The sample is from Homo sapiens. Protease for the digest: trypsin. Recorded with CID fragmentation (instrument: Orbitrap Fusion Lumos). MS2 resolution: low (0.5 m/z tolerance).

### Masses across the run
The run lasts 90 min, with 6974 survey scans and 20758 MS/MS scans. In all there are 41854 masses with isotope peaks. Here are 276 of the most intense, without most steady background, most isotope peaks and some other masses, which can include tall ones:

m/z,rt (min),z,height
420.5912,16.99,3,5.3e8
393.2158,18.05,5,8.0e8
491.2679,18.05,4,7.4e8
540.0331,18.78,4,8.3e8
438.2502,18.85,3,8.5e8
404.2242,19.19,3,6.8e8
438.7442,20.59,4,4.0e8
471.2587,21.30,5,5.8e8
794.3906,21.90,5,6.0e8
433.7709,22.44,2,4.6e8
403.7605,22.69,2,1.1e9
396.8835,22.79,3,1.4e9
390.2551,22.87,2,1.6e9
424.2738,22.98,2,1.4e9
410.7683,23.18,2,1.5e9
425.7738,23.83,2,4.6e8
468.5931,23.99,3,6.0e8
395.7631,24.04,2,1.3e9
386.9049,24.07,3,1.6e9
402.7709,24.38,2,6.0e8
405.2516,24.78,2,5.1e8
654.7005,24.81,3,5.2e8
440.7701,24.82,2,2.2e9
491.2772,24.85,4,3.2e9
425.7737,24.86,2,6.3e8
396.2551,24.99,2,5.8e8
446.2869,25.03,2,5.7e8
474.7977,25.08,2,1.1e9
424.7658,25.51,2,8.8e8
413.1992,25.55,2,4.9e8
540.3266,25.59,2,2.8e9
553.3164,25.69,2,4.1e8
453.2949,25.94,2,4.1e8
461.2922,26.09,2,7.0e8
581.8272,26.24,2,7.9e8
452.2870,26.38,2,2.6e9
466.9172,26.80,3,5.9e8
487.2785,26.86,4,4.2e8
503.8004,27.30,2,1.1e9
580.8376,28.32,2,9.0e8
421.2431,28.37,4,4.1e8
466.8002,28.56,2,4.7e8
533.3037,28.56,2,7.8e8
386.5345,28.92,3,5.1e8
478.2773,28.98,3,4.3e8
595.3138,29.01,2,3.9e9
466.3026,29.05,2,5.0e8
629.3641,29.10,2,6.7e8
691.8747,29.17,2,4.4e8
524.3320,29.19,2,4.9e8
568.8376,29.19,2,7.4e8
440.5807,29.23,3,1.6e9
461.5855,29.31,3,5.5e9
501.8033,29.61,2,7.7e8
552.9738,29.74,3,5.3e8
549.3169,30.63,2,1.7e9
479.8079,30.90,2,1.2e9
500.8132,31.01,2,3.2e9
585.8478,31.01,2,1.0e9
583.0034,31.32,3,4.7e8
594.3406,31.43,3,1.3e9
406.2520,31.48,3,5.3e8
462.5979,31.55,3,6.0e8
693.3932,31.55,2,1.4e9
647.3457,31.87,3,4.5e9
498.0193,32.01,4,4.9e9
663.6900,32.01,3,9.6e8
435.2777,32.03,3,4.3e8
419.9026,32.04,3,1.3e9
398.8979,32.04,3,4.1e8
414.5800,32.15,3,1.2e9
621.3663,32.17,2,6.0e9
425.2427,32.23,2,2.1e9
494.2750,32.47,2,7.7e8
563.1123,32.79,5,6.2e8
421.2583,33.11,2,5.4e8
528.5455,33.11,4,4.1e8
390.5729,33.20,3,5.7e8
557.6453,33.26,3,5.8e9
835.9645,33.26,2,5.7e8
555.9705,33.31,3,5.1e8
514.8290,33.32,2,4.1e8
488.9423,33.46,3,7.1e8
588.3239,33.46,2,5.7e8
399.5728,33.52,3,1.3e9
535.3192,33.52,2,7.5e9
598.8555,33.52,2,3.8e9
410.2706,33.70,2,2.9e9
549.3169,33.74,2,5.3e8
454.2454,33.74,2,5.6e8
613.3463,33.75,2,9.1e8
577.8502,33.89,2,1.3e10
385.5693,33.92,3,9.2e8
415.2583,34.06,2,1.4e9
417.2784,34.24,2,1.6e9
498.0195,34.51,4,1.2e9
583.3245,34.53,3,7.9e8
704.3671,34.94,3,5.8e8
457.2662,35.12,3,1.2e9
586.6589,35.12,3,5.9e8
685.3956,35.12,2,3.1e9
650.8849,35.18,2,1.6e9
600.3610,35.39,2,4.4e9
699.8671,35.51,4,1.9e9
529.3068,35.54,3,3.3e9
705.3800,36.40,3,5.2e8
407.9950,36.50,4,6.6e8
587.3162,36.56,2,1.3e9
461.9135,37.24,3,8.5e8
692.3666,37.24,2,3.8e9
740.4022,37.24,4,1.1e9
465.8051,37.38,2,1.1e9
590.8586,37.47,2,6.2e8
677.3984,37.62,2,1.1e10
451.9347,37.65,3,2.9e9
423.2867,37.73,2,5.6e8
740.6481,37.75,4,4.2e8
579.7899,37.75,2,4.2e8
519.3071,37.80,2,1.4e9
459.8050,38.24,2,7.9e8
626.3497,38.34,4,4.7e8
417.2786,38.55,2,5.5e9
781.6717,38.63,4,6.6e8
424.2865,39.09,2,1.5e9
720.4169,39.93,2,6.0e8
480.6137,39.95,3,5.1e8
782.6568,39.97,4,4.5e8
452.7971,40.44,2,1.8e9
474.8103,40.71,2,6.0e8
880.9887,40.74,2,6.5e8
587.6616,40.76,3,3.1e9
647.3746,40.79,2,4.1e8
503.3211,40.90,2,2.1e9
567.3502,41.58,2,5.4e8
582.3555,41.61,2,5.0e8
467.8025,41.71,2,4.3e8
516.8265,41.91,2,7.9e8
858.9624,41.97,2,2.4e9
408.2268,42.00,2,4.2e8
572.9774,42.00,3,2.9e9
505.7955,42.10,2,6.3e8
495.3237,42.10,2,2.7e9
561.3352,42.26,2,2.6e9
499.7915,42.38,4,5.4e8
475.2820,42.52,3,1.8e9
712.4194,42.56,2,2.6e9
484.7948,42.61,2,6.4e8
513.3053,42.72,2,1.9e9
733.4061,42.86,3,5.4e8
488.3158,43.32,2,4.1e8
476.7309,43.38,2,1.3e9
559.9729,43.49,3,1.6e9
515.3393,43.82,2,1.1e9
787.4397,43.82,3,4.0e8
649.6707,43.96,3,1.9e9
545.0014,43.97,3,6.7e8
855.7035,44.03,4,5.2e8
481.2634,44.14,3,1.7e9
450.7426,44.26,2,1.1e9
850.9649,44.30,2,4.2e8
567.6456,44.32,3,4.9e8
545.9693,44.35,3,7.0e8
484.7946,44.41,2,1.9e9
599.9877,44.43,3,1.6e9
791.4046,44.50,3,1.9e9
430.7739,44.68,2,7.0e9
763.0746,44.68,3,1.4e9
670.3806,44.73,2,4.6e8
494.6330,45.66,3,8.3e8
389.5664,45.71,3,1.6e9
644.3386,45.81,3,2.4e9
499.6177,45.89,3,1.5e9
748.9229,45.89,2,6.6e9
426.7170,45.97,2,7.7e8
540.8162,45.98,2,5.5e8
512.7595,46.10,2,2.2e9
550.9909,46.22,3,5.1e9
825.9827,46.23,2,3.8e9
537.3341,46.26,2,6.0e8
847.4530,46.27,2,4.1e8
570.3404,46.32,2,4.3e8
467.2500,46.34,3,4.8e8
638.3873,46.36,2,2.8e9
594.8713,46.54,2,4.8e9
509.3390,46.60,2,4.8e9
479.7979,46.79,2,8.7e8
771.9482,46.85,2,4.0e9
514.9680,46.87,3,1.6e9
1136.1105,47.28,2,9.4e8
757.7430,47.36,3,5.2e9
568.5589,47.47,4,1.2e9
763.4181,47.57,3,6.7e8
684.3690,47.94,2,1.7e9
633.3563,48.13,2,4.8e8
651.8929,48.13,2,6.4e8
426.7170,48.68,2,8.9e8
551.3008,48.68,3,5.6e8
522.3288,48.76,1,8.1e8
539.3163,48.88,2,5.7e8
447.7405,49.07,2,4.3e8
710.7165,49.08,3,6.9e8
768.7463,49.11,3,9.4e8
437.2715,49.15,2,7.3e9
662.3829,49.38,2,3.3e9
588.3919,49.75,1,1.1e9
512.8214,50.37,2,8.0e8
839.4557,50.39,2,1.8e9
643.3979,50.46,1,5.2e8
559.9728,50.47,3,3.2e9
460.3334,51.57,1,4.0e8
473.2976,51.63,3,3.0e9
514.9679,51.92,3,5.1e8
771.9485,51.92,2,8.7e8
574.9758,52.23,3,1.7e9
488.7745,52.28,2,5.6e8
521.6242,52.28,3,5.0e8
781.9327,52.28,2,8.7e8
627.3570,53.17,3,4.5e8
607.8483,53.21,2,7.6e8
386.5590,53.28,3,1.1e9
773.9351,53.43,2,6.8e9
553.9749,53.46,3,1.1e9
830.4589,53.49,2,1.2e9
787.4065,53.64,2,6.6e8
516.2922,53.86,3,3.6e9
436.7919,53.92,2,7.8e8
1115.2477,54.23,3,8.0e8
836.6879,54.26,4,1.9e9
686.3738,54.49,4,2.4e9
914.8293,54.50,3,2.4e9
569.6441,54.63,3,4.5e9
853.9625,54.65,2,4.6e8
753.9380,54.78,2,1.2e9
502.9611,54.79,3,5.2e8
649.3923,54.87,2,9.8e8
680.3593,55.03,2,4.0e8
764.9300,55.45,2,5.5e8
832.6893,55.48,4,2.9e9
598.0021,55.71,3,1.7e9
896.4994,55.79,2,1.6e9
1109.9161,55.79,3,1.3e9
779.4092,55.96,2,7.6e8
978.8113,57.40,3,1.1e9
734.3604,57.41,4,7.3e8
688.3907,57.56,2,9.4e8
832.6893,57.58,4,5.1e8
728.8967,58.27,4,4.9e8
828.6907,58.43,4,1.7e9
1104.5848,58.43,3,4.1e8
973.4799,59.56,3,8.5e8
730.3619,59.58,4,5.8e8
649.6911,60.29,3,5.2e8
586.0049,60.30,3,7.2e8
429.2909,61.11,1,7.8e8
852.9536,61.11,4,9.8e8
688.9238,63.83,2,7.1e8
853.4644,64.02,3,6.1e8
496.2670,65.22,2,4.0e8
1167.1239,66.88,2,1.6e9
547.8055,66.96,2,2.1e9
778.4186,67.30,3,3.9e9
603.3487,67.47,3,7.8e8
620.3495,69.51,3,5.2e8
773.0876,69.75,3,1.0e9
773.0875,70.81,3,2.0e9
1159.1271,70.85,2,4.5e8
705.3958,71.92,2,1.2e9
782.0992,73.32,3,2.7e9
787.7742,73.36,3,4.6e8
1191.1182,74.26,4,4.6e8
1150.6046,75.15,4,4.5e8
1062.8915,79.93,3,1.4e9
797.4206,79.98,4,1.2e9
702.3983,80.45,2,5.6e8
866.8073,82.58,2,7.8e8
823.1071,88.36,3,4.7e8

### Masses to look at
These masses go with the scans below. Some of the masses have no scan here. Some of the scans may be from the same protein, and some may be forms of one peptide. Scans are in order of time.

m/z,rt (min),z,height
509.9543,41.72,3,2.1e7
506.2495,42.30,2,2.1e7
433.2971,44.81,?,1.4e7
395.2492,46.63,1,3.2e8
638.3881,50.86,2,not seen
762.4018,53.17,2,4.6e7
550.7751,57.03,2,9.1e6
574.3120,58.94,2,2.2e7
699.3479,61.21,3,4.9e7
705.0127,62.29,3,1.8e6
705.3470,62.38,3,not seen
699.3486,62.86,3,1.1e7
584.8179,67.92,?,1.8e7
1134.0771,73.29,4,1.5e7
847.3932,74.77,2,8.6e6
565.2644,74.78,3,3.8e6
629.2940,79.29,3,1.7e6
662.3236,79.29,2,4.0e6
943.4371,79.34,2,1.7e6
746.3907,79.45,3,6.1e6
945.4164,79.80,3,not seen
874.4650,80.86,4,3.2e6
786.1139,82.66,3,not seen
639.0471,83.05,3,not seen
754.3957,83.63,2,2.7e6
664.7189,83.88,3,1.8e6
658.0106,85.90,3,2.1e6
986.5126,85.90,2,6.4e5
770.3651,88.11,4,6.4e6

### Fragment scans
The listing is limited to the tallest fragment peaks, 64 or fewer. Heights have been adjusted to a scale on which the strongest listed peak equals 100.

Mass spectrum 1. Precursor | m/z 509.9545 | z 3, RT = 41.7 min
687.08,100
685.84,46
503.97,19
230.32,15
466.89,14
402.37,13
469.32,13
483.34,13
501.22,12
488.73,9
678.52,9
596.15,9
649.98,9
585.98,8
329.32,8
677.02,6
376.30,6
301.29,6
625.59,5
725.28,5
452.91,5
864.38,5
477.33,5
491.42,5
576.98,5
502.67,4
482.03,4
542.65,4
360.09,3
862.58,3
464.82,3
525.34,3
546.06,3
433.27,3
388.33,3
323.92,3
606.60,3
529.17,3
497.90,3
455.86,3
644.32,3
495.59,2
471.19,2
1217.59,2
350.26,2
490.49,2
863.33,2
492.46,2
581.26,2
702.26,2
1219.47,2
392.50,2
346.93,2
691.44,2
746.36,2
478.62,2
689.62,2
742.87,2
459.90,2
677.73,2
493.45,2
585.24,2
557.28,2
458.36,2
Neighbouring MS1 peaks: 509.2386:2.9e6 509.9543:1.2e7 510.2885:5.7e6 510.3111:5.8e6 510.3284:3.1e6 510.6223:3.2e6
Ion assignments:
| m/z | ion |
|---|---|
| 376.30 | y1 |
| 402.37 | b3++ |
| 466.89 | b4++ |
| 503.97 | parent-H2O+++ |
| 525.34 | y2 |
| 576.98 | b6++ |
| 596.15 | y3 |
| 606.60 | y6++ |
| 725.28 | y4 |
Putative IDs:
1. [+229.1629]-SK[+229.1629]EEAC[+45.9877]K[+229.1629] (0.95)
Protein: Trifunctional purine biosynthetic protein adenosine-3 (GART, P22102)

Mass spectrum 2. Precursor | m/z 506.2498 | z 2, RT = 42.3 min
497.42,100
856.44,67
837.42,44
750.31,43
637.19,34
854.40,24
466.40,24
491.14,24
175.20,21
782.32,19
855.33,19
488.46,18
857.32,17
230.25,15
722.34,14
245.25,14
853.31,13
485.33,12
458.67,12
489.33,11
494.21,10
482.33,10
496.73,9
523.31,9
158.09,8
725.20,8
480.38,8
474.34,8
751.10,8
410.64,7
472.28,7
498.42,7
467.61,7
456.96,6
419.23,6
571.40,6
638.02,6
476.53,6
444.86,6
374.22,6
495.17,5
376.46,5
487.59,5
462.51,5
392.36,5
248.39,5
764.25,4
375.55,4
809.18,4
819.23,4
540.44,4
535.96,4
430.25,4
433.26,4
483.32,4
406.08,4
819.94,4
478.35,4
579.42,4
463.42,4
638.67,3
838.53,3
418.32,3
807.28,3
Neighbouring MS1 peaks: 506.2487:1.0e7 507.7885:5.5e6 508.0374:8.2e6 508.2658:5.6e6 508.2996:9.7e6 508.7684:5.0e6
Ion assignments:
| m/z | ion |
|---|---|
| 158.09 | y1-NH3 |
| 175.20 | y1 |
| 245.25 | y4++ or y2-NH3 |
| 374.22 | b2 |
| 472.28 | y4-NH3 |
| 489.33 | y4 |
| 497.42 | parent-H2O++ |
| 523.31 | b3 |
| 637.19 | b4 |
| 638.02 | b4 iso1 |
| 725.20 | y6 |
| 750.31 | b5 |
| 837.42 | b6 |
| 838.53 | b6 iso1 |
Putative IDs:
1. [+229.1629]-GSC[+45.9877]NLSR (0.98)
Protein: Glutamine--fructose-6-phosphate aminotransferase [isomerizing] 1 (GFPT1, Q06210)

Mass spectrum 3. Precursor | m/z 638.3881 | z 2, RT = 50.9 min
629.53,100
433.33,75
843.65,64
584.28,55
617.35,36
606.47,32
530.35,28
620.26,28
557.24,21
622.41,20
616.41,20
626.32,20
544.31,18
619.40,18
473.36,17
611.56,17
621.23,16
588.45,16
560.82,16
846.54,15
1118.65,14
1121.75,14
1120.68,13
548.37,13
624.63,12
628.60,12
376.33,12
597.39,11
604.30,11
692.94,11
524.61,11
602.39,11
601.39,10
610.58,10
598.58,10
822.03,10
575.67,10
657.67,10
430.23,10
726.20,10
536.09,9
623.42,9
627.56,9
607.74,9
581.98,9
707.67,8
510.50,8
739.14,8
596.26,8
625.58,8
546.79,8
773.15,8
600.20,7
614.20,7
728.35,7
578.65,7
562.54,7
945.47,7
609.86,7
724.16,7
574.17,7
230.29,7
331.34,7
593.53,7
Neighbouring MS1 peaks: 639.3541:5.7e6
Ion assignments:
| m/z | ion |
|---|---|
| 331.34 | b1 |
| 376.33 | y1 |
| 430.23 | b2 |
| 433.33 | y2 |
| 473.36 | y7++ |
| 530.35 | y3-H2O |
| 544.31 | b3 |
| 548.37 | y3 |
| 601.39 | y4-H2O |
| 602.39 | y4-NH3 |
| 619.40 | y4 |
| 629.53 | parent-H2O++ |
| 728.35 | b5 |
| 843.65 | b6 |
| 846.54 | y6 |
| 945.47 | y7 |
Putative IDs:
1. [+229.1629]-TVNIADGK[+229.1629] (0.99)
Protein: Collagen alpha-1(XI) chain (COL11A1, P12107)

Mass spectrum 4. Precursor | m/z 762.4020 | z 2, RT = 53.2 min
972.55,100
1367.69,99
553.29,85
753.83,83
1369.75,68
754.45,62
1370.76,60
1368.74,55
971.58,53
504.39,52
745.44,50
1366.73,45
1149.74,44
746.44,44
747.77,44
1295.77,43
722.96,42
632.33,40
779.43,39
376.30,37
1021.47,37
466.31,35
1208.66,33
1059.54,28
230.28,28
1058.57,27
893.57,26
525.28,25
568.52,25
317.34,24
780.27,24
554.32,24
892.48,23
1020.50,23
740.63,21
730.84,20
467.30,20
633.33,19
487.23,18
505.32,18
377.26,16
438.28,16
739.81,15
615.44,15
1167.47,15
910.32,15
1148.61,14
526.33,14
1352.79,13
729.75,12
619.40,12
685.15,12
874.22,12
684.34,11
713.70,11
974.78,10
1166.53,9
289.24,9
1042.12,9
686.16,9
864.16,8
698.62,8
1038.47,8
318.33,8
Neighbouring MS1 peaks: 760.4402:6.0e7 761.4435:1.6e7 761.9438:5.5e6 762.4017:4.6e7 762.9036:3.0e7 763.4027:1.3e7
Ion assignments:
| m/z | ion |
|---|---|
| 289.24 | a1 |
| 317.34 | b1 |
| 376.30 | y1 |
| 438.28 | a2 |
| 466.31 | b2 |
| 504.39 | y2 |
| 505.32 | y2 iso1 |
| 525.28 | a3 |
| 553.29 | b3 |
| 554.32 | b3 iso1 |
| 615.44 | y3-NH3 |
| 632.33 | y3 |
| 633.33 | y3 iso1 |
| 745.44 | y4 |
| 753.83 | parent-H2O++ |
| 779.43 | b5 |
| 780.27 | b5 iso1 |
| 892.48 | b6 |
| 971.58 | y6 |
| 1020.50 | b7 |
| 1058.57 | y7 |
| 1148.61 | b8 |
Putative IDs:
1. [+229.1629]-SC[+45.9877]SPELQQK[+229.1629] (0.99)
Protein: Carbonyl reductase [NADPH] 1 (CBR1, P16152)

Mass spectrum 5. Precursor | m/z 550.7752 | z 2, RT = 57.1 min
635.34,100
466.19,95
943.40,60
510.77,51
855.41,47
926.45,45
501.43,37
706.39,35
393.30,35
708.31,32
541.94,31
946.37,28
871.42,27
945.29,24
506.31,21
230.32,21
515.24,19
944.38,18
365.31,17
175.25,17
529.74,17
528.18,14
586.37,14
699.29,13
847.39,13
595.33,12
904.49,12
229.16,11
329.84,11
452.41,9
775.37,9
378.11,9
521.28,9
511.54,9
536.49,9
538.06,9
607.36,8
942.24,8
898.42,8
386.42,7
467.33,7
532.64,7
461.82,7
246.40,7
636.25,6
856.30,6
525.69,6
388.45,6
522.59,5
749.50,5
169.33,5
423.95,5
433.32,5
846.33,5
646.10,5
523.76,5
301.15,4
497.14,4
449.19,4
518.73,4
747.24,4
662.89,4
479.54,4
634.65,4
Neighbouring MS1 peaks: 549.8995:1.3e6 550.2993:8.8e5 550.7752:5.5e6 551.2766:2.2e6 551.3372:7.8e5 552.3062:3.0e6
Ion assignments:
| m/z | ion |
|---|---|
| 175.25 | y1 |
| 229.16 | y2-NH3 |
| 365.31 | a1 |
| 378.11 | y3-NH3 |
| 393.30 | b1 |
| 449.19 | y4-NH3 |
| 466.19 | y4 |
| 467.33 | y4 iso1 |
| 506.31 | b2 |
| 541.94 | parent-H2O++ |
| 595.33 | y5 |
| 607.36 | a3 |
| 635.34 | b3 |
| 636.25 | b3 iso1 |
| 706.39 | b4 |
| 708.31 | y6 |
| 855.41 | b5 |
| 856.30 | b5 iso1 |
| 898.42 | a6 |
| 926.45 | b6 |
Putative IDs:
1. [+229.1629]-YIEAC[+45.9877]AR (0.99)
Protein: UDP-glucose 6-dehydrogenase (UGDH, O60701)

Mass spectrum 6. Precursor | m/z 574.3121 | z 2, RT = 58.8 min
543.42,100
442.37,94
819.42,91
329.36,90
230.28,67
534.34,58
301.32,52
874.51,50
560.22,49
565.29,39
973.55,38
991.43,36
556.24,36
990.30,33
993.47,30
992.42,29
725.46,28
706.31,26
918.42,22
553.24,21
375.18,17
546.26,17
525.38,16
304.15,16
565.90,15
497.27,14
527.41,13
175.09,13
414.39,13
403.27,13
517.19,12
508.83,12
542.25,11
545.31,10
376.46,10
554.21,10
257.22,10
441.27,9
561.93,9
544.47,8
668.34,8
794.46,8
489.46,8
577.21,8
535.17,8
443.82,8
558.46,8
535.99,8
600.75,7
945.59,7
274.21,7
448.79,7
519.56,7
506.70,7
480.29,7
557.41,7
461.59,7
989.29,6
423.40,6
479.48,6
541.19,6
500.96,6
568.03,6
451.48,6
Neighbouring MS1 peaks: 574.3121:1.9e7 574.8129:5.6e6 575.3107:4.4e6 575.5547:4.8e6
Ion assignments:
| m/z | ion |
|---|---|
| 175.09 | y1 |
| 257.22 | y2-NH3 |
| 274.21 | y2 |
| 301.32 | a1 |
| 329.36 | b1 |
| 414.39 | a2 |
| 423.40 | y3 |
| 442.37 | b2 |
| 480.29 | y4 |
| 543.42 | a3 |
| 565.29 | parent-H2O++ |
| 577.21 | y5 |
| 668.34 | b4 |
| 706.31 | y6 |
| 725.46 | b5 |
| 819.42 | y7 |
| 874.51 | b6 |
| 945.59 | a7 |
| 973.55 | b7 |
Putative IDs:
1. [+229.1629]-VIEPGC[+45.9877]VR (0.99)
Protein: DnaJ homolog subfamily A member 2 (DNAJA2, O60884)

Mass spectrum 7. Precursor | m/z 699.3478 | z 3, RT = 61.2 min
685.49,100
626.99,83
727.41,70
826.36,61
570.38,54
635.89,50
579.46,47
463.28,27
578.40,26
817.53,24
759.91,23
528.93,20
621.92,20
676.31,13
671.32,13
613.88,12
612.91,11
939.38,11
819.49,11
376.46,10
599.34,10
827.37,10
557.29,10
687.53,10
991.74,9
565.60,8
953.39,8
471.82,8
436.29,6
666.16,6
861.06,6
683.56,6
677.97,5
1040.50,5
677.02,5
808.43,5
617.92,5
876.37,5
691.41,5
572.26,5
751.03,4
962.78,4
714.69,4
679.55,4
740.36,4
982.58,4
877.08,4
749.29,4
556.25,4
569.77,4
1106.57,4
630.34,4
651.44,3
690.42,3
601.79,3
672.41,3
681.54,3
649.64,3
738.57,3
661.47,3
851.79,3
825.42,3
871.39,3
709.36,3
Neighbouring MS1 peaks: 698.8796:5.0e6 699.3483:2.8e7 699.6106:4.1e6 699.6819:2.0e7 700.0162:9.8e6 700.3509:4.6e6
Ion assignments:
| m/z | ion |
|---|---|
| 376.46 | y1 |
| 463.28 | y2 or a2 |
| 471.82 | b7++ |
| 528.93 | b8++ |
| 570.38 | b9-H2O++ |
| 578.40 | y3 |
| 579.46 | b9++ |
| 626.99 | b10-H2O++ |
| 635.89 | b10++ |
| 671.32 | y10++ or a4 |
| 676.31 | b11-H2O++ |
| 685.49 | b11++ |
| 709.36 | y4-H2O |
| 727.41 | y4 |
| 759.91 | b12++ |
| 817.53 | b13++ |
| 826.36 | y5 |
| 827.37 | y5 iso1 |
| 871.39 | b6 |
| 939.38 | y6 |
| 1040.50 | y7 |
Putative IDs:
1. [+229.1629]-FNAHGDANTIVC[+45.9877]N[+0.9840]SK[+229.1629] (0.99)
Protein: Galectin-1 (LGALS1, P09382)

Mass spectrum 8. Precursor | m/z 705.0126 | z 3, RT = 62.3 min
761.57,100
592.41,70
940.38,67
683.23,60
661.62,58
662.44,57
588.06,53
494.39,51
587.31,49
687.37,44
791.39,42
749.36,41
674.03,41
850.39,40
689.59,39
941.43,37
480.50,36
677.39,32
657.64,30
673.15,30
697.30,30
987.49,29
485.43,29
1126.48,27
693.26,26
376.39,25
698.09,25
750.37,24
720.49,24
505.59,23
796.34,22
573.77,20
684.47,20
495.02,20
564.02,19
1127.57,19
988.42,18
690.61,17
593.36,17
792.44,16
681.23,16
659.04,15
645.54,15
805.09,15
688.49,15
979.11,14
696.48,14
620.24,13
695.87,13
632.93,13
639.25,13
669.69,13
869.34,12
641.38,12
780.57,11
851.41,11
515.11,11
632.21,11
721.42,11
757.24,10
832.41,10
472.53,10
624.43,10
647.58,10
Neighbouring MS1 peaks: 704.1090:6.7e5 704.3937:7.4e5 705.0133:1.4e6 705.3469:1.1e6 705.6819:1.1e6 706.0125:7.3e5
Ion assignments:
| m/z | ion |
|---|---|
| 494.39 | b6++ |
| 564.02 | y7++ |
| 587.31 | b7++ |
| 592.41 | y3 or a3 |
| 620.24 | b3 |
| 632.21 | y8++ |
| 661.62 | b8++ |
| 683.23 | y9++ |
| 697.30 | b9++ |
| 720.49 | y4 |
| 721.42 | y4 iso1 |
| 749.36 | b4 |
| 750.37 | b4 iso1 |
| 761.57 | b10++ |
| 791.39 | y5 |
| 792.44 | y5 iso1 |
| 805.09 | b11++ |
| 832.41 | b5-H2O |
| 850.39 | b5 |
| 851.41 | b5 iso1 |
| 869.34 | b12++ or y12-H2O++ |
| 940.38 | y6 |
| 941.43 | y6 iso1 |
| 987.49 | b6 |
| 988.42 | b6 iso1 |
| 1126.48 | y7 |
| 1127.57 | y7 iso1 |
Putative IDs:
1. [+229.1629]-QYVETHWC[+45.9877]AQSEK[+229.1629] (0.99)
Protein: Importin-9 (IPO9, Q96P70)

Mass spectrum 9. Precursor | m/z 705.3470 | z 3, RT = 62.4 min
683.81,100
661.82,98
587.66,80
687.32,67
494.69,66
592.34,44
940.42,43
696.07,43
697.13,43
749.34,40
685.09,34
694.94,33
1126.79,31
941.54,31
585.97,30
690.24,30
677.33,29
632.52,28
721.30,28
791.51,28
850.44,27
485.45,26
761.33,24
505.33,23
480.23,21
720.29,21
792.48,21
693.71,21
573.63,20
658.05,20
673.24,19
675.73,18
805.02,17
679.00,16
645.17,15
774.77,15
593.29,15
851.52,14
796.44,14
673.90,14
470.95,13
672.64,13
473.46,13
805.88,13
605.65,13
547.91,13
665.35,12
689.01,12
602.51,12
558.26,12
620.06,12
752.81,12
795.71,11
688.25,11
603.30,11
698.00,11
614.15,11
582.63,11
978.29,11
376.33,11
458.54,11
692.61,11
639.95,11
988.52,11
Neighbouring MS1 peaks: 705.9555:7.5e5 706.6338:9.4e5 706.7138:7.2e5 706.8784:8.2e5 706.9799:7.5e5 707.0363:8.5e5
Ion assignments:
| m/z | ion |
|---|---|
| 376.33 | y1 |
| 470.95 | y6++ |
| 494.69 | b6++ |
| 505.33 | y2 |
| 585.97 | y12+++ |
| 587.66 | b7++ |
| 592.34 | y3 |
| 593.29 | y3 iso1 |
| 632.52 | y8++ |
| 661.82 | b8++ |
| 720.29 | y4 |
| 749.34 | b4 |
| 761.33 | b10++ |
| 791.51 | y5 |
| 805.02 | b11++ |
| 850.44 | b5 |
| 851.52 | b5 iso1 |
| 940.42 | y6 |
| 941.54 | y6 iso1 |
Putative IDs:
1. [+229.1629]-QYVETHWC[+45.9877]AQSEK[+229.1629] selected as M+1 (0.99)
Protein: Importin-9 (IPO9, Q96P70)

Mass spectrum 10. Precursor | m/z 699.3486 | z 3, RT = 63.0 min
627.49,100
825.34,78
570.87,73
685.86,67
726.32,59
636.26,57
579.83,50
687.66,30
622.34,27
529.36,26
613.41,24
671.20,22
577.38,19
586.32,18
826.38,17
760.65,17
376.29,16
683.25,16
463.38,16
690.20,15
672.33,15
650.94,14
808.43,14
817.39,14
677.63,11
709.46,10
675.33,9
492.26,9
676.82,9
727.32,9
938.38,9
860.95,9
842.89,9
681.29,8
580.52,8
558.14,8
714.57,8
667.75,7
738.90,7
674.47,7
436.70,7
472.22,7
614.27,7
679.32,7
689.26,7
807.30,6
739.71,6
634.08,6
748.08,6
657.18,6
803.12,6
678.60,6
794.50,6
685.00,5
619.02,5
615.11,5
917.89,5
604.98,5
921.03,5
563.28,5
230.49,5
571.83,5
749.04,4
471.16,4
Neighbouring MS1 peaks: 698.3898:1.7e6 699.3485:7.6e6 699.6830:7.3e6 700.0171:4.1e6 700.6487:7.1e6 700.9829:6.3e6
The same precursor as scan 7, but 2 min later. A modification may sit on another residue here, which would move the fragments between the two sites. Recurring here: that scan's b7++, b8++, b9++, b10++, b11++, b13++ and y1.
Ion assignments:
| m/z | ion |
|---|---|
| 376.29 | y1 |
| 436.70 | b6++ |
| 463.38 | y2 or b7-H2O++ |
| 472.22 | b7++ |
| 492.26 | b2 |
| 529.36 | b8++ |
| 563.28 | b3 |
| 570.87 | b9-H2O++ |
| 577.38 | y3 |
| 579.83 | b9++ |
| 627.49 | b10-H2O++ |
| 636.26 | b10++ |
| 676.82 | b11-H2O++ |
| 685.86 | b11++ |
| 726.32 | y4 |
| 727.32 | y4 iso1 |
| 760.65 | b12++ |
| 803.12 | y13++ |
| 808.43 | y5-NH3 or b13-H2O++ |
| 817.39 | b13++ |
| 825.34 | y5 |
| 826.38 | y5 iso1 |
| 938.38 | y6 |
Putative IDs:
1. [+229.1629]-FN[+0.9840]AHGDANTIVC[+45.9877]NSK[+229.1629] (0.95)
Protein: Galectin-1 (LGALS1, P09382)

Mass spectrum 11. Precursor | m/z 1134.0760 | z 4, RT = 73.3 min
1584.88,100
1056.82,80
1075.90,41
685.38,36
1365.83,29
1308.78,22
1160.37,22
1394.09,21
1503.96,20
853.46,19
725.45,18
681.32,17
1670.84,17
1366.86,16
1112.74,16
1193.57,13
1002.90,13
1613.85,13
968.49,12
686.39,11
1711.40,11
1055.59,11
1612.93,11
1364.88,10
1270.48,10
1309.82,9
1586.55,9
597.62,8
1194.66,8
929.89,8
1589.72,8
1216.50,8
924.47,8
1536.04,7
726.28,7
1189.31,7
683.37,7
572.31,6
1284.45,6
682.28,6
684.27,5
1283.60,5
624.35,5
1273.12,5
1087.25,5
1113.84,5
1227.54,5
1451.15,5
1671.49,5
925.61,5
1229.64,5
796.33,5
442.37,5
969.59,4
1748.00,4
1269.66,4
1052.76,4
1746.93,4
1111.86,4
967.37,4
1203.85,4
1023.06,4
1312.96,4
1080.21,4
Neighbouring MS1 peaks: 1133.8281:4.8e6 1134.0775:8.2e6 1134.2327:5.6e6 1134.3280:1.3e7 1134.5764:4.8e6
Ion assignments:
| m/z | ion |
|---|---|
| 685.38 | y5-H2O |
| 686.39 | y5-H2O iso1 |
| 929.89 | y23+++ |
| 1075.90 | y27+++ |
| 1112.74 | y18++ |
| 1308.78 | b12 |
| 1309.82 | b12 iso1 |
| 1365.83 | y22++ |
| 1394.09 | y23++ |
| 1746.93 | b16 |
| 1748.00 | b16 iso1 |
Putative IDs:
1. DLAVVEQITLLISTLHGTYQNLNM[+15.9949]TVAQDWC[+45.9877]LALQRLMR (0.25)
Protein: Rho guanine nucleotide exchange factor 10-like protein (ARHGEF10L, Q9HCE6), if the peptide is right

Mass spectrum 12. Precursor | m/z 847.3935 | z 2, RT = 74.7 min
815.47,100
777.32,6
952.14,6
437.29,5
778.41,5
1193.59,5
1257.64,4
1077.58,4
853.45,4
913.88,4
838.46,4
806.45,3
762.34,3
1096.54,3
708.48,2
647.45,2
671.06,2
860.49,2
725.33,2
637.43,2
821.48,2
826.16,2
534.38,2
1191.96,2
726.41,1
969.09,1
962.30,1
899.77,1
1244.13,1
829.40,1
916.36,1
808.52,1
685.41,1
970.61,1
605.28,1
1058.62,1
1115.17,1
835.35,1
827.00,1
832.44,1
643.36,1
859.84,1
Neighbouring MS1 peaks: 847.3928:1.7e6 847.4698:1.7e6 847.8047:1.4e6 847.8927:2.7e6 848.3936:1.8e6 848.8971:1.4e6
Ion assignments:
| m/z | ion |
|---|---|
| 437.29 | y3 |
| 647.45 | y5-H2O |
| 708.48 | b4-H2O |
| 838.46 | parent-H2O++ |
| 853.45 | y7 |
| 1257.64 | b9 |
Putative IDs:
1. [+229.1629]-SLC[+45.9877]M[+15.9949]DTSLDVYR (0.90)
Protein: Dehydrogenase/reductase SDR family member 7 (DHRS7, Q9Y394)

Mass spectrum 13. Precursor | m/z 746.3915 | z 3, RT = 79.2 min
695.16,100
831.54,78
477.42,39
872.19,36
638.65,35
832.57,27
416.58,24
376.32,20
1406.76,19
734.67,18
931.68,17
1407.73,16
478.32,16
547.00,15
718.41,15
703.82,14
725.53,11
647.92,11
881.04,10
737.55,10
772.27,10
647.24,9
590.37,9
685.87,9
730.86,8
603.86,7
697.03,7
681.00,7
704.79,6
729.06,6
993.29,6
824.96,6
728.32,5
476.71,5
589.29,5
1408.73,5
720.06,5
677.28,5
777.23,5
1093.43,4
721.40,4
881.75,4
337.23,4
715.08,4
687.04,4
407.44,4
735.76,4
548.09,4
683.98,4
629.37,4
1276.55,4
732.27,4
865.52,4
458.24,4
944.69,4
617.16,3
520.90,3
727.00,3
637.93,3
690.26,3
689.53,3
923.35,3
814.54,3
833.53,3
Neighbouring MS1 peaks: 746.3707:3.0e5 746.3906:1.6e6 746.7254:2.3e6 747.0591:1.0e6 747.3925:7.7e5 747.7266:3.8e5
Ion assignments:
| m/z | ion |
|---|---|
| 376.32 | y1 |
| 416.58 | y6++ |
| 458.24 | b2 |
| 477.42 | y2 |
| 478.32 | y2 iso1 |
| 547.00 | b7++ |
| 589.29 | b3-H2O |
| 590.37 | y3 |
| 603.86 | b8++ |
| 638.65 | b9-H2O++ |
| 647.24 | b9++ |
| 695.16 | b10-H2O++ |
| 703.82 | b10++ |
| 718.41 | b4-H2O |
| 734.67 | y5 |
| 735.76 | y5 iso1 |
| 814.54 | y6-NH3 |
| 831.54 | y6 |
| 832.57 | y6 iso1 |
| 865.52 | b5 |
| 872.19 | b14-H2O++ |
| 881.04 | b14++ |
| 931.68 | b15++ |
| 944.69 | y7 |
| 1406.76 | b10 |
| 1407.73 | b10 iso1 |
Putative IDs:
1. [+229.1629]-DIC[+45.9877]EEQVNSLPGSITK[+229.1629] (0.99)
Protein: Complement C3 (C3, P01024)

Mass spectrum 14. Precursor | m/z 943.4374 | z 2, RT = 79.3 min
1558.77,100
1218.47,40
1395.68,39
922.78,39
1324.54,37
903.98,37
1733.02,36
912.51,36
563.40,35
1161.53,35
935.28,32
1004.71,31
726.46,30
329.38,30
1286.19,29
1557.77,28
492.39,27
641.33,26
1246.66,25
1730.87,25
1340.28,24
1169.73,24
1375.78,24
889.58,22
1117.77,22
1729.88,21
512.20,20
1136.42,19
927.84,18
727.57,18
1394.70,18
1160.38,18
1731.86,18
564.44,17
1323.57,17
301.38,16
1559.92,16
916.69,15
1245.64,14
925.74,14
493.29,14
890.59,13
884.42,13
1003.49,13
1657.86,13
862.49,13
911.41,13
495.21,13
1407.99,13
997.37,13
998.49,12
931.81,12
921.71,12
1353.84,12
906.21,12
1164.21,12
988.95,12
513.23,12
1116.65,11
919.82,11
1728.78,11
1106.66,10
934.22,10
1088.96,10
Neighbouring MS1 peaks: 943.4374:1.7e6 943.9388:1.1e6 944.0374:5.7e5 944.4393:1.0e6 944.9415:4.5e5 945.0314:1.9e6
Ion assignments:
| m/z | ion |
|---|---|
| 301.38 | a1 |
| 329.38 | b1 |
| 492.39 | b2 |
| 495.21 | y4-NH3 |
| 512.20 | y4 |
| 563.40 | b3 |
| 564.44 | b3 iso1 |
| 641.33 | y5 |
| 726.46 | b4 |
| 727.57 | b4 iso1 |
| 889.58 | b5 |
| 890.59 | b5 iso1 |
| 997.37 | y8 |
| 1003.49 | b6 |
| 1116.65 | b7 |
| 1245.64 | b8 |
| 1323.57 | y10 |
| 1394.70 | y11 |
| 1557.77 | y12 |
Putative IDs:
1. [+229.1629]-VYAYYNLEESC[+45.9877]TR (0.99)
Protein: Complement C3 (C3, P01024)

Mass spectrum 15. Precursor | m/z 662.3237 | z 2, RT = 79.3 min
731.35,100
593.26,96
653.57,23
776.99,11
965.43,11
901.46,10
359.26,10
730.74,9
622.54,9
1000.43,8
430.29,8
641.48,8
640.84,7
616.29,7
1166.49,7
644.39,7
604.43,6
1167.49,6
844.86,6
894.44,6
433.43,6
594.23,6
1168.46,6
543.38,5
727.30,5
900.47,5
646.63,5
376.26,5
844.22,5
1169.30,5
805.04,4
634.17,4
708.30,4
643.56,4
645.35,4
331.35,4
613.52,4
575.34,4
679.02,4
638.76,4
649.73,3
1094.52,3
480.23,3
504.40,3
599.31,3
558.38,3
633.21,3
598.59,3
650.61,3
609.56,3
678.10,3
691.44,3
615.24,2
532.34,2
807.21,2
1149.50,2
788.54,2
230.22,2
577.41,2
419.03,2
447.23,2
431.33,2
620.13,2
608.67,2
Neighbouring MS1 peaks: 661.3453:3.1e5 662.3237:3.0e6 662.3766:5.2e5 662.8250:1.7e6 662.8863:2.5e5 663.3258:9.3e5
Ion assignments:
| m/z | ion |
|---|---|
| 359.26 | b1 |
| 430.29 | b2 |
| 431.33 | b2 iso1 |
| 480.23 | y4 |
| 593.26 | y5 |
| 594.23 | y5 iso1 |
| 616.29 | b3 |
| 653.57 | parent-H2O++ |
| 708.30 | y6 |
| 731.35 | b4 |
| 894.44 | y7 |
| 901.46 | b6 |
| 965.43 | y8 |
| 1000.43 | b7 |
| 1149.50 | b8 |
Putative IDs:
1. [+229.1629]-EAWDLGVC[+45.9877]R (0.99)
Protein: E3 ubiquitin-protein ligase TRIM21 (TRIM21, P19474)

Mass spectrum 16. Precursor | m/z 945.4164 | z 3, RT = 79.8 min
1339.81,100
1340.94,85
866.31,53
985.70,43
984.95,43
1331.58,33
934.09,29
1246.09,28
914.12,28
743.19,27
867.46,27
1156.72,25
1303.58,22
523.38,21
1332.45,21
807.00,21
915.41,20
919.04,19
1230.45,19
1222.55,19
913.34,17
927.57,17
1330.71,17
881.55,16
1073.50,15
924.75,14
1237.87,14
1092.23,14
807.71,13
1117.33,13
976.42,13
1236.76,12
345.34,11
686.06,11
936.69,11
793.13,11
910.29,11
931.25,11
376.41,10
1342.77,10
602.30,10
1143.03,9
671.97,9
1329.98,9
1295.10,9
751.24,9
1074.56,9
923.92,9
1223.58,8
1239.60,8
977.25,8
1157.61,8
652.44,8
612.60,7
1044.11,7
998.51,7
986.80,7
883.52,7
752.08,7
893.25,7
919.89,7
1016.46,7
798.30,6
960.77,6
Ion assignments:
| m/z | ion |
|---|---|
| 345.34 | b1 |
| 376.41 | y1 or b4++ |
| 523.38 | y2 |
| 602.30 | b3 |
| 652.44 | y3 |
| 686.06 | b7++ |
| 743.19 | b8++ |
| 751.24 | b4 |
| 807.00 | b9++ |
| 866.31 | b5 |
| 867.46 | b5 iso1 |
| 881.55 | b10++ |
| 915.41 | y5 |
| 984.95 | y12++ |
| 998.51 | y6-H2O |
| 1016.46 | y6 |
| 1073.50 | y7 |
| 1074.56 | y7 iso1 |
| 1092.23 | b14++ |
| 1117.33 | y14++ |
| 1156.72 | b15++ |
| 1222.55 | y8 |
| 1230.45 | b16++ |
Putative IDs:
1. [+229.1629]-DQEC[+45.9877]DK[+229.1629]FNQC[+45.9877]GTC[+45.9877]NEFK[+229.1629] (0.99)
Protein: Cathepsin Z (CTSZ, Q9UBR2)

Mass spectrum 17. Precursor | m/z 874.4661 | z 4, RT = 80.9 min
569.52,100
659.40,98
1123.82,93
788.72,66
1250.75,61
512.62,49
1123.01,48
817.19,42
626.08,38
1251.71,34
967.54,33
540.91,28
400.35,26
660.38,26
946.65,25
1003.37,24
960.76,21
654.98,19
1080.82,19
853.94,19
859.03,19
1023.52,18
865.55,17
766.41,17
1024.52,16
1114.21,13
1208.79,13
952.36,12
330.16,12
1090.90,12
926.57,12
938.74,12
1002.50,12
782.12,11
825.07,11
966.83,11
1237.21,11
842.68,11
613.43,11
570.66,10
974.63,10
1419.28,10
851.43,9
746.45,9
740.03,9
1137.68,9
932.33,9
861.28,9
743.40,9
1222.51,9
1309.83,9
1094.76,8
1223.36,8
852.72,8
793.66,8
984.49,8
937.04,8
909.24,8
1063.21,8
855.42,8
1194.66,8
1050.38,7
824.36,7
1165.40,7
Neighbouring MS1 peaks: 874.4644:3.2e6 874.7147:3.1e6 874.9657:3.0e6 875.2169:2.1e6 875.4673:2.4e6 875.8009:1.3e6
Ion assignments:
| m/z | ion |
|---|---|
| 400.35 | b2 |
| 512.62 | y8++ |
| 540.91 | y9++ or b9++ |
| 569.52 | b10++ |
| 626.08 | b11++ |
| 654.98 | y11++ |
| 659.40 | y4 |
| 660.38 | y4 iso1 |
| 740.03 | y13++ |
| 766.41 | b6 |
| 788.72 | y14++ |
| 817.19 | y15++ |
| 865.55 | b17-H2O++ or y16-H2O++ |
| 926.57 | y7 |
| 932.33 | b18++ |
| 938.74 | y17++ |
| 960.76 | b19++ |
| 1002.50 | y19++ |
| 1023.52 | y8 |
| 1080.82 | y9 or b9 |
| 1123.01 | y22++ |
| 1137.68 | b10 |
| 1194.66 | y10-NH3 |
| 1250.75 | b11 |
| 1251.71 | b11 iso1 |
Putative IDs:
1. [+229.1629]-GIP[+15.9949]GPVGEQGLP[+15.9949]GAAGQDGPP[+15.9949]GPMGPPGLP[+15.9949]GLK[+229.1629] (0.65)
Protein: Collagen alpha-1(XI) chain (COL11A1, P12107), if the peptide is right

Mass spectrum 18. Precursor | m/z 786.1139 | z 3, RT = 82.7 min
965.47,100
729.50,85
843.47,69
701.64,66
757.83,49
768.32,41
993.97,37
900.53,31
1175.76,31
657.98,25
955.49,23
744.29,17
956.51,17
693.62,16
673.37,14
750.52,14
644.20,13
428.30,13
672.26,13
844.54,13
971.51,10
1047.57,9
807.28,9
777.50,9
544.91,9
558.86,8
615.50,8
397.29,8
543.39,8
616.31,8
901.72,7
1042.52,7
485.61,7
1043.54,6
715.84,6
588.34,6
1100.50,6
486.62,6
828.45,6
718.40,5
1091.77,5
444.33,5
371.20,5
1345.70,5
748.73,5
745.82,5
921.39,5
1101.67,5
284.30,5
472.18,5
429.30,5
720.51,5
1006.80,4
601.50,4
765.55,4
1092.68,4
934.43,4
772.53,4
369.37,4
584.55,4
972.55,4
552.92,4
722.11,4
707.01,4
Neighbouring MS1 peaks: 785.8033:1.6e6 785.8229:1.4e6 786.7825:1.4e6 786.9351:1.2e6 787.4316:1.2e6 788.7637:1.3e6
Ion assignments:
| m/z | ion |
|---|---|
| 558.86 | b6++ |
| 615.50 | b7++ |
| 644.20 | b8++ |
| 701.64 | b9++ |
| 744.29 | y6 |
| 807.28 | b11++ |
| 955.49 | y8 |
| 956.51 | y8 iso1 |
| 1006.80 | y16++ |
| 1091.77 | b16++ |
Putative IDs:
1. [+229.1629]-DGK[+229.1629]PLFLGDPNVELLDR (0.98)
Protein: Hemicentin-1 (HMCN1, Q96RW7)

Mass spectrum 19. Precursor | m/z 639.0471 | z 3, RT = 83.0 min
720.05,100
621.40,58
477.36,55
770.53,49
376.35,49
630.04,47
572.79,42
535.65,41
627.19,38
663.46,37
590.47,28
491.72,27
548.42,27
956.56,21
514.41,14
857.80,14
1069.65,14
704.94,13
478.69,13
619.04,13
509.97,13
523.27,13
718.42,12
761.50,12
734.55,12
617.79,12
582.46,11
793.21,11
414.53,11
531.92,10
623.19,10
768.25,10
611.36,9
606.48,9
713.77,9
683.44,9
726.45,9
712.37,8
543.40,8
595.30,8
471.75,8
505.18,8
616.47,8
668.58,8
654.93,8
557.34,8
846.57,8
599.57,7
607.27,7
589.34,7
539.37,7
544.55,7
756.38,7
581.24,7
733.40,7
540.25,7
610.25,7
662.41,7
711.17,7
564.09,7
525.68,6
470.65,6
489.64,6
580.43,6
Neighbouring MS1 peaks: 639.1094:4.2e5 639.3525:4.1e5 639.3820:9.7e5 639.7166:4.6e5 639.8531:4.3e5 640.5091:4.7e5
Ion assignments:
| m/z | ion |
|---|---|
| 376.35 | y1 |
| 414.53 | b6++ |
| 477.36 | y2 |
| 535.65 | b8++ |
| 580.43 | y8++ |
| 590.47 | y3 |
| 599.57 | b9++ |
| 630.04 | y9++ |
| 663.46 | b10++ |
| 718.42 | y4 |
| 720.05 | b11++ |
| 756.38 | b5 |
| 761.50 | b12-H2O++ |
| 770.53 | b12++ |
| 846.57 | y5 |
| 956.56 | b7 |
| 1069.65 | b8 |
Putative IDs:
1. [+229.1629]-LADQVAEIQQLTK[+229.1629] (0.99)
Protein: Rho guanine nucleotide exchange factor 10-like protein (ARHGEF10L, Q9HCE6)

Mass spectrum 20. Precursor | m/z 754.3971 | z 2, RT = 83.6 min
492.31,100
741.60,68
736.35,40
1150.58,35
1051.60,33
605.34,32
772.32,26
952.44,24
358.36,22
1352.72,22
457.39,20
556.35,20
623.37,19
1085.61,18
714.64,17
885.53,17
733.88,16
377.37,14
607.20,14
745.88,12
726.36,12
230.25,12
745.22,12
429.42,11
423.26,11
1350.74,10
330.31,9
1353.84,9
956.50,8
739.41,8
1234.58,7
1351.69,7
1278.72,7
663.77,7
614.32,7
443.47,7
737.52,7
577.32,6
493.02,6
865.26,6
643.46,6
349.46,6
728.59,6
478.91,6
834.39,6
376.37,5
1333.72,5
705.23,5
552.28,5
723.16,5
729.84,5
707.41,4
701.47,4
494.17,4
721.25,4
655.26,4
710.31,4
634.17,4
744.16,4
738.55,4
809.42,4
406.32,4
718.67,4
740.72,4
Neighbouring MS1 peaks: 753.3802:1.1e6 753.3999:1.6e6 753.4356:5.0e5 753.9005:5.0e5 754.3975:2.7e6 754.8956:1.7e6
Ion assignments:
| m/z | ion |
|---|---|
| 330.31 | a1 |
| 358.36 | b1 |
| 423.26 | y3 |
| 429.42 | a2 |
| 457.39 | b2 |
| 552.28 | y4 |
| 556.35 | b3 |
| 623.37 | y5 |
| 643.46 | b4 |
| 736.35 | y6 |
| 737.52 | y6 iso1 |
| 745.22 | parent-H2O++ |
| 772.32 | b5 |
| 885.53 | b6 |
| 952.44 | y8 |
| 956.50 | b7 |
| 1051.60 | y9 |
| 1085.61 | b8 |
| 1150.58 | y10 |
| 1234.58 | b9 |
| 1333.72 | b10 |
Putative IDs:
1. [+229.1629]-QVVSELAEC[+45.9877]VR (0.99)
Protein: Gem-associated protein 4 (GEMIN4, P57678)

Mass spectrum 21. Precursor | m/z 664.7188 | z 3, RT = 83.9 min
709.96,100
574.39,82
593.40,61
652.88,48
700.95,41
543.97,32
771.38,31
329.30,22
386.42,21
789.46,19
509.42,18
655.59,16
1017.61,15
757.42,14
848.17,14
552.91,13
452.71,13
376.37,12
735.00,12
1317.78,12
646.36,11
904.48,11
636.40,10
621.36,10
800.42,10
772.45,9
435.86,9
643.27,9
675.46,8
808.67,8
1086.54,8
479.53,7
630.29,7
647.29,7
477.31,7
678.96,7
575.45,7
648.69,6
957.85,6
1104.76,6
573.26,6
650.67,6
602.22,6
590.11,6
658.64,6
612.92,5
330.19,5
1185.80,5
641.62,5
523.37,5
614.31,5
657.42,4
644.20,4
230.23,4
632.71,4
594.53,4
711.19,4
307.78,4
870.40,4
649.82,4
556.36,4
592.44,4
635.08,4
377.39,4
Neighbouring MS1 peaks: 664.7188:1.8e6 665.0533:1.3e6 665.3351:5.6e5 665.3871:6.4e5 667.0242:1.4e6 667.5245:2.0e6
Ion assignments:
| m/z | ion |
|---|---|
| 376.37 | y1 |
| 377.39 | y1 iso1 |
| 477.31 | y2 |
| 509.42 | b7++ |
| 543.97 | b8-H2O++ |
| 552.91 | b8++ |
| 556.36 | y3-H2O |
| 574.39 | y3 |
| 575.45 | y3 iso1 |
| 593.40 | b9-H2O++ |
| 657.42 | y4-H2O |
| 675.46 | y4 |
| 700.95 | b11-H2O++ |
| 709.96 | b11++ |
| 757.42 | b5 |
| 789.46 | y5 |
| 800.42 | b13-H2O++ or b13-NH3++ |
| 808.67 | y13-H2O++ or b13++ |
| 904.48 | b6 |
| 1017.61 | b7 |
| 1086.54 | b8-H2O |
| 1104.76 | b8 |
| 1317.78 | b10 |
Putative IDs:
1. [+229.1629]-EADLVFISVNTPTK[+229.1629] (0.99)
Protein: UDP-glucose 6-dehydrogenase (UGDH, O60701)

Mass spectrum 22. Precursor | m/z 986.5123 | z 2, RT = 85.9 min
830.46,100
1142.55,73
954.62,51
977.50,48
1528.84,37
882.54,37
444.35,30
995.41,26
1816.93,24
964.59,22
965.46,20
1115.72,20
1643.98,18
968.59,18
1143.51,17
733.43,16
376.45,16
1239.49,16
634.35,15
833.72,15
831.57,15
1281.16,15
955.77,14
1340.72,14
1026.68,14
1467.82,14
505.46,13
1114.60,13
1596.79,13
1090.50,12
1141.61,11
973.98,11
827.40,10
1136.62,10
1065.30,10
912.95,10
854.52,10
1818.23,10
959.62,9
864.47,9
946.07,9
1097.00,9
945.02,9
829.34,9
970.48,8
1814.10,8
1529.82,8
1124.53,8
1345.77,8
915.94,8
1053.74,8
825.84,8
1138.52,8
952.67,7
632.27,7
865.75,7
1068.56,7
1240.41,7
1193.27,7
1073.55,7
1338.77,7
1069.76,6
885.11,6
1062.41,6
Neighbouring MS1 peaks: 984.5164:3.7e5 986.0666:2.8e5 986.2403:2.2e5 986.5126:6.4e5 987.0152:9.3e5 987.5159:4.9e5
Ion assignments:
| m/z | ion |
|---|---|
| 376.45 | y1 |
| 444.35 | b2 |
| 505.46 | y2 |
| 632.27 | b4 |
| 634.35 | y3 |
| 733.43 | b5 or y4 |
| 830.46 | y5 |
| 831.57 | y5 iso1 |
| 864.47 | b6-H2O |
| 882.54 | b6 |
| 959.62 | y6-H2O |
| 995.41 | b7 |
| 1073.55 | y7-NH3 |
| 1090.50 | y7 |
| 1114.60 | a8 |
| 1124.53 | b8-H2O |
| 1142.55 | b8 |
| 1143.51 | b8 iso1 |
| 1239.49 | y8 or b9 |
| 1338.77 | b10 |
| 1340.72 | y9 |
| 1467.82 | b11 |
| 1528.84 | y11 |
| 1529.82 | y11 iso1 |
| 1596.79 | b12 |
| 1643.98 | y12 |
Putative IDs:
1. [+229.1629]-VDSTTC[+45.9877]LFPVEEK[+229.1629] (0.99)
Protein: Glutamine--fructose-6-phosphate aminotransferase [isomerizing] 1 (GFPT1, Q06210)

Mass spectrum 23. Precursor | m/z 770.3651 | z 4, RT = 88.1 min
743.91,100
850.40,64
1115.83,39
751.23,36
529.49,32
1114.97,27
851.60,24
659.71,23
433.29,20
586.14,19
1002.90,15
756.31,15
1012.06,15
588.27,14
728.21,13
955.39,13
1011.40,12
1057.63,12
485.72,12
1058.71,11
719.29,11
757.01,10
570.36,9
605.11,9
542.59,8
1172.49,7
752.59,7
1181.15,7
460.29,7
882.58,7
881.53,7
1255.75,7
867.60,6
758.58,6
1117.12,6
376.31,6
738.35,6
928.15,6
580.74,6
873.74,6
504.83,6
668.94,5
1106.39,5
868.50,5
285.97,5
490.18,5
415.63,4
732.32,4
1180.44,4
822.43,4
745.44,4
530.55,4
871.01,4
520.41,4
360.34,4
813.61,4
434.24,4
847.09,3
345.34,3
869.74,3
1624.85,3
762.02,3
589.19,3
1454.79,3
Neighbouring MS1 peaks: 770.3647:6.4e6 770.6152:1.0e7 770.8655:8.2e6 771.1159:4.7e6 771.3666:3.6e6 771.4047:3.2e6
Ion assignments:
| m/z | ion |
|---|---|
| 360.34 | y4++ |
| 376.31 | y1 |
| 433.29 | y2 |
| 434.24 | y2 iso1 |
| 460.29 | b2 |
| 529.49 | y7++ |
| 570.36 | y3 |
| 586.14 | y8++ |
| 588.27 | b3 |
| 589.19 | b3 iso1 |
| 659.71 | y9++ |
| 719.29 | y4 |
| 728.21 | y10++ or b10++ |
| 743.91 | y17+++ |
| 751.23 | b4 |
| 756.31 | y11++ |
| 822.43 | a5 |
| 850.40 | b5 |
| 851.60 | b5 iso1 |
| 881.53 | b13++ |
| 928.15 | y14++ |
| 955.39 | b14++ |
| 1011.40 | b15++ |
| 1057.63 | y7 |
| 1114.97 | y17++ |
| 1454.79 | y10 |
| 1624.85 | y12 |
Putative IDs:
1. [+229.1629]-DDQYVPQC[+45.9877]DDLGHFIPLQC[+45.9877]HGK[+229.1629] (0.99)
Protein: Nidogen-2 (NID2, Q14112)

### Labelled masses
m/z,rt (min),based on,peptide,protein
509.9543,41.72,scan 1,[+229.1629]-SK[+229.1629]EEAC[+45.9877]K[+229.1629],GART
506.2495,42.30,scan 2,[+229.1629]-GSC[+45.9877]NLSR,GFPT1
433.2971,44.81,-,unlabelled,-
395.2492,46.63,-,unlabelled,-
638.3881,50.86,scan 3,[+229.1629]-TVNIADGK[+229.1629],COL11A1
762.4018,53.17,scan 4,[+229.1629]-SC[+45.9877]SPELQQK[+229.1629],CBR1
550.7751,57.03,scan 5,[+229.1629]-YIEAC[+45.9877]AR,UGDH
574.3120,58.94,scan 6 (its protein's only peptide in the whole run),[+229.1629]-VIEPGC[+45.9877]VR,DNAJA2 (rests on one peptide)
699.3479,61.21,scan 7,[+229.1629]-FNAHGDANTIVC[+45.9877]N[+0.9840]SK[+229.1629],LGALS1
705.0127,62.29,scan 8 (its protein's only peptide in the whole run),[+229.1629]-QYVETHWC[+45.9877]AQSEK[+229.1629],IPO9 (rests on one peptide)
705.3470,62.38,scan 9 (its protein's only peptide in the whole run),[+229.1629]-QYVETHWC[+45.9877]AQSEK[+229.1629] selected as M+1,IPO9 (rests on one peptide)
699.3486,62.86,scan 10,[+229.1629]-FN[+0.9840]AHGDANTIVC[+45.9877]NSK[+229.1629],LGALS1
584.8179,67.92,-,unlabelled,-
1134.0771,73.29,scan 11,DLAVVEQITLLISTLHGTYQNLNM[+15.9949]TVAQDWC[+45.9877]LALQRLMR (only a guess),"ARHGEF10L, if the peptide is right"
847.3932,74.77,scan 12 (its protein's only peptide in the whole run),[+229.1629]-SLC[+45.9877]M[+15.9949]DTSLDVYR,DHRS7 (rests on one peptide)
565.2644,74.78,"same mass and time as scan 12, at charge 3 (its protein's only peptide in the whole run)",[+229.1629]-SLC[+45.9877]M[+15.9949]DTSLDVYR,DHRS7 (rests on one peptide)
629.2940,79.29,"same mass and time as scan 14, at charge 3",[+229.1629]-VYAYYNLEESC[+45.9877]TR,C3
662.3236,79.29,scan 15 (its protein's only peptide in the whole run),[+229.1629]-EAWDLGVC[+45.9877]R,TRIM21 (rests on one peptide)
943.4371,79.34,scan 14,[+229.1629]-VYAYYNLEESC[+45.9877]TR,C3
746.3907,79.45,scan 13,[+229.1629]-DIC[+45.9877]EEQVNSLPGSITK[+229.1629],C3
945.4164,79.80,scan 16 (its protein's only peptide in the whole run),[+229.1629]-DQEC[+45.9877]DK[+229.1629]FNQC[+45.9877]GTC[+45.9877]NEFK[+229.1629],CTSZ (rests on one peptide)
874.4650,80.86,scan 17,[+229.1629]-GIP[+15.9949]GPVGEQGLP[+15.9949]GAAGQDGPP[+15.9949]GPMGPPGLP[+15.9949]GLK[+229.1629] (uncertain),"COL11A1, if the peptide is right"
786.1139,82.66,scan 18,[+229.1629]-DGK[+229.1629]PLFLGDPNVELLDR,HMCN1
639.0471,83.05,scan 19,[+229.1629]-LADQVAEIQQLTK[+229.1629],ARHGEF10L
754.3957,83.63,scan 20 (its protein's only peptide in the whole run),[+229.1629]-QVVSELAEC[+45.9877]VR,GEMIN4 (rests on one peptide)
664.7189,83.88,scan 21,[+229.1629]-EADLVFISVNTPTK[+229.1629],UGDH
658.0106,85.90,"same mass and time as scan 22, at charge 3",[+229.1629]-VDSTTC[+45.9877]LFPVEEK[+229.1629],GFPT1
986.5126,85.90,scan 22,[+229.1629]-VDSTTC[+45.9877]LFPVEEK[+229.1629],GFPT1
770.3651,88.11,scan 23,[+229.1629]-DDQYVPQC[+45.9877]DDLGHFIPLQC[+45.9877]HGK[+229.1629],NID2

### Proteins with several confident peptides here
- Scans 2 and 22: 2 peptides of Glutamine--fructose-6-phosphate aminotransferase [isomerizing] 1 (GFPT1, Q06210). These scans cover residues 252-271 of its 699 residues.
- Scans 5 and 21: 2 peptides of UDP-glucose 6-dehydrogenase (UGDH, O60701). These scans cover residues 81-94 and 108-114 of its 494 residues.
- Scans 13 and 14: 2 peptides of Complement C3 (C3, P01024). These scans cover residues 1156-1171 and 1479-1491 of its 1663 residues.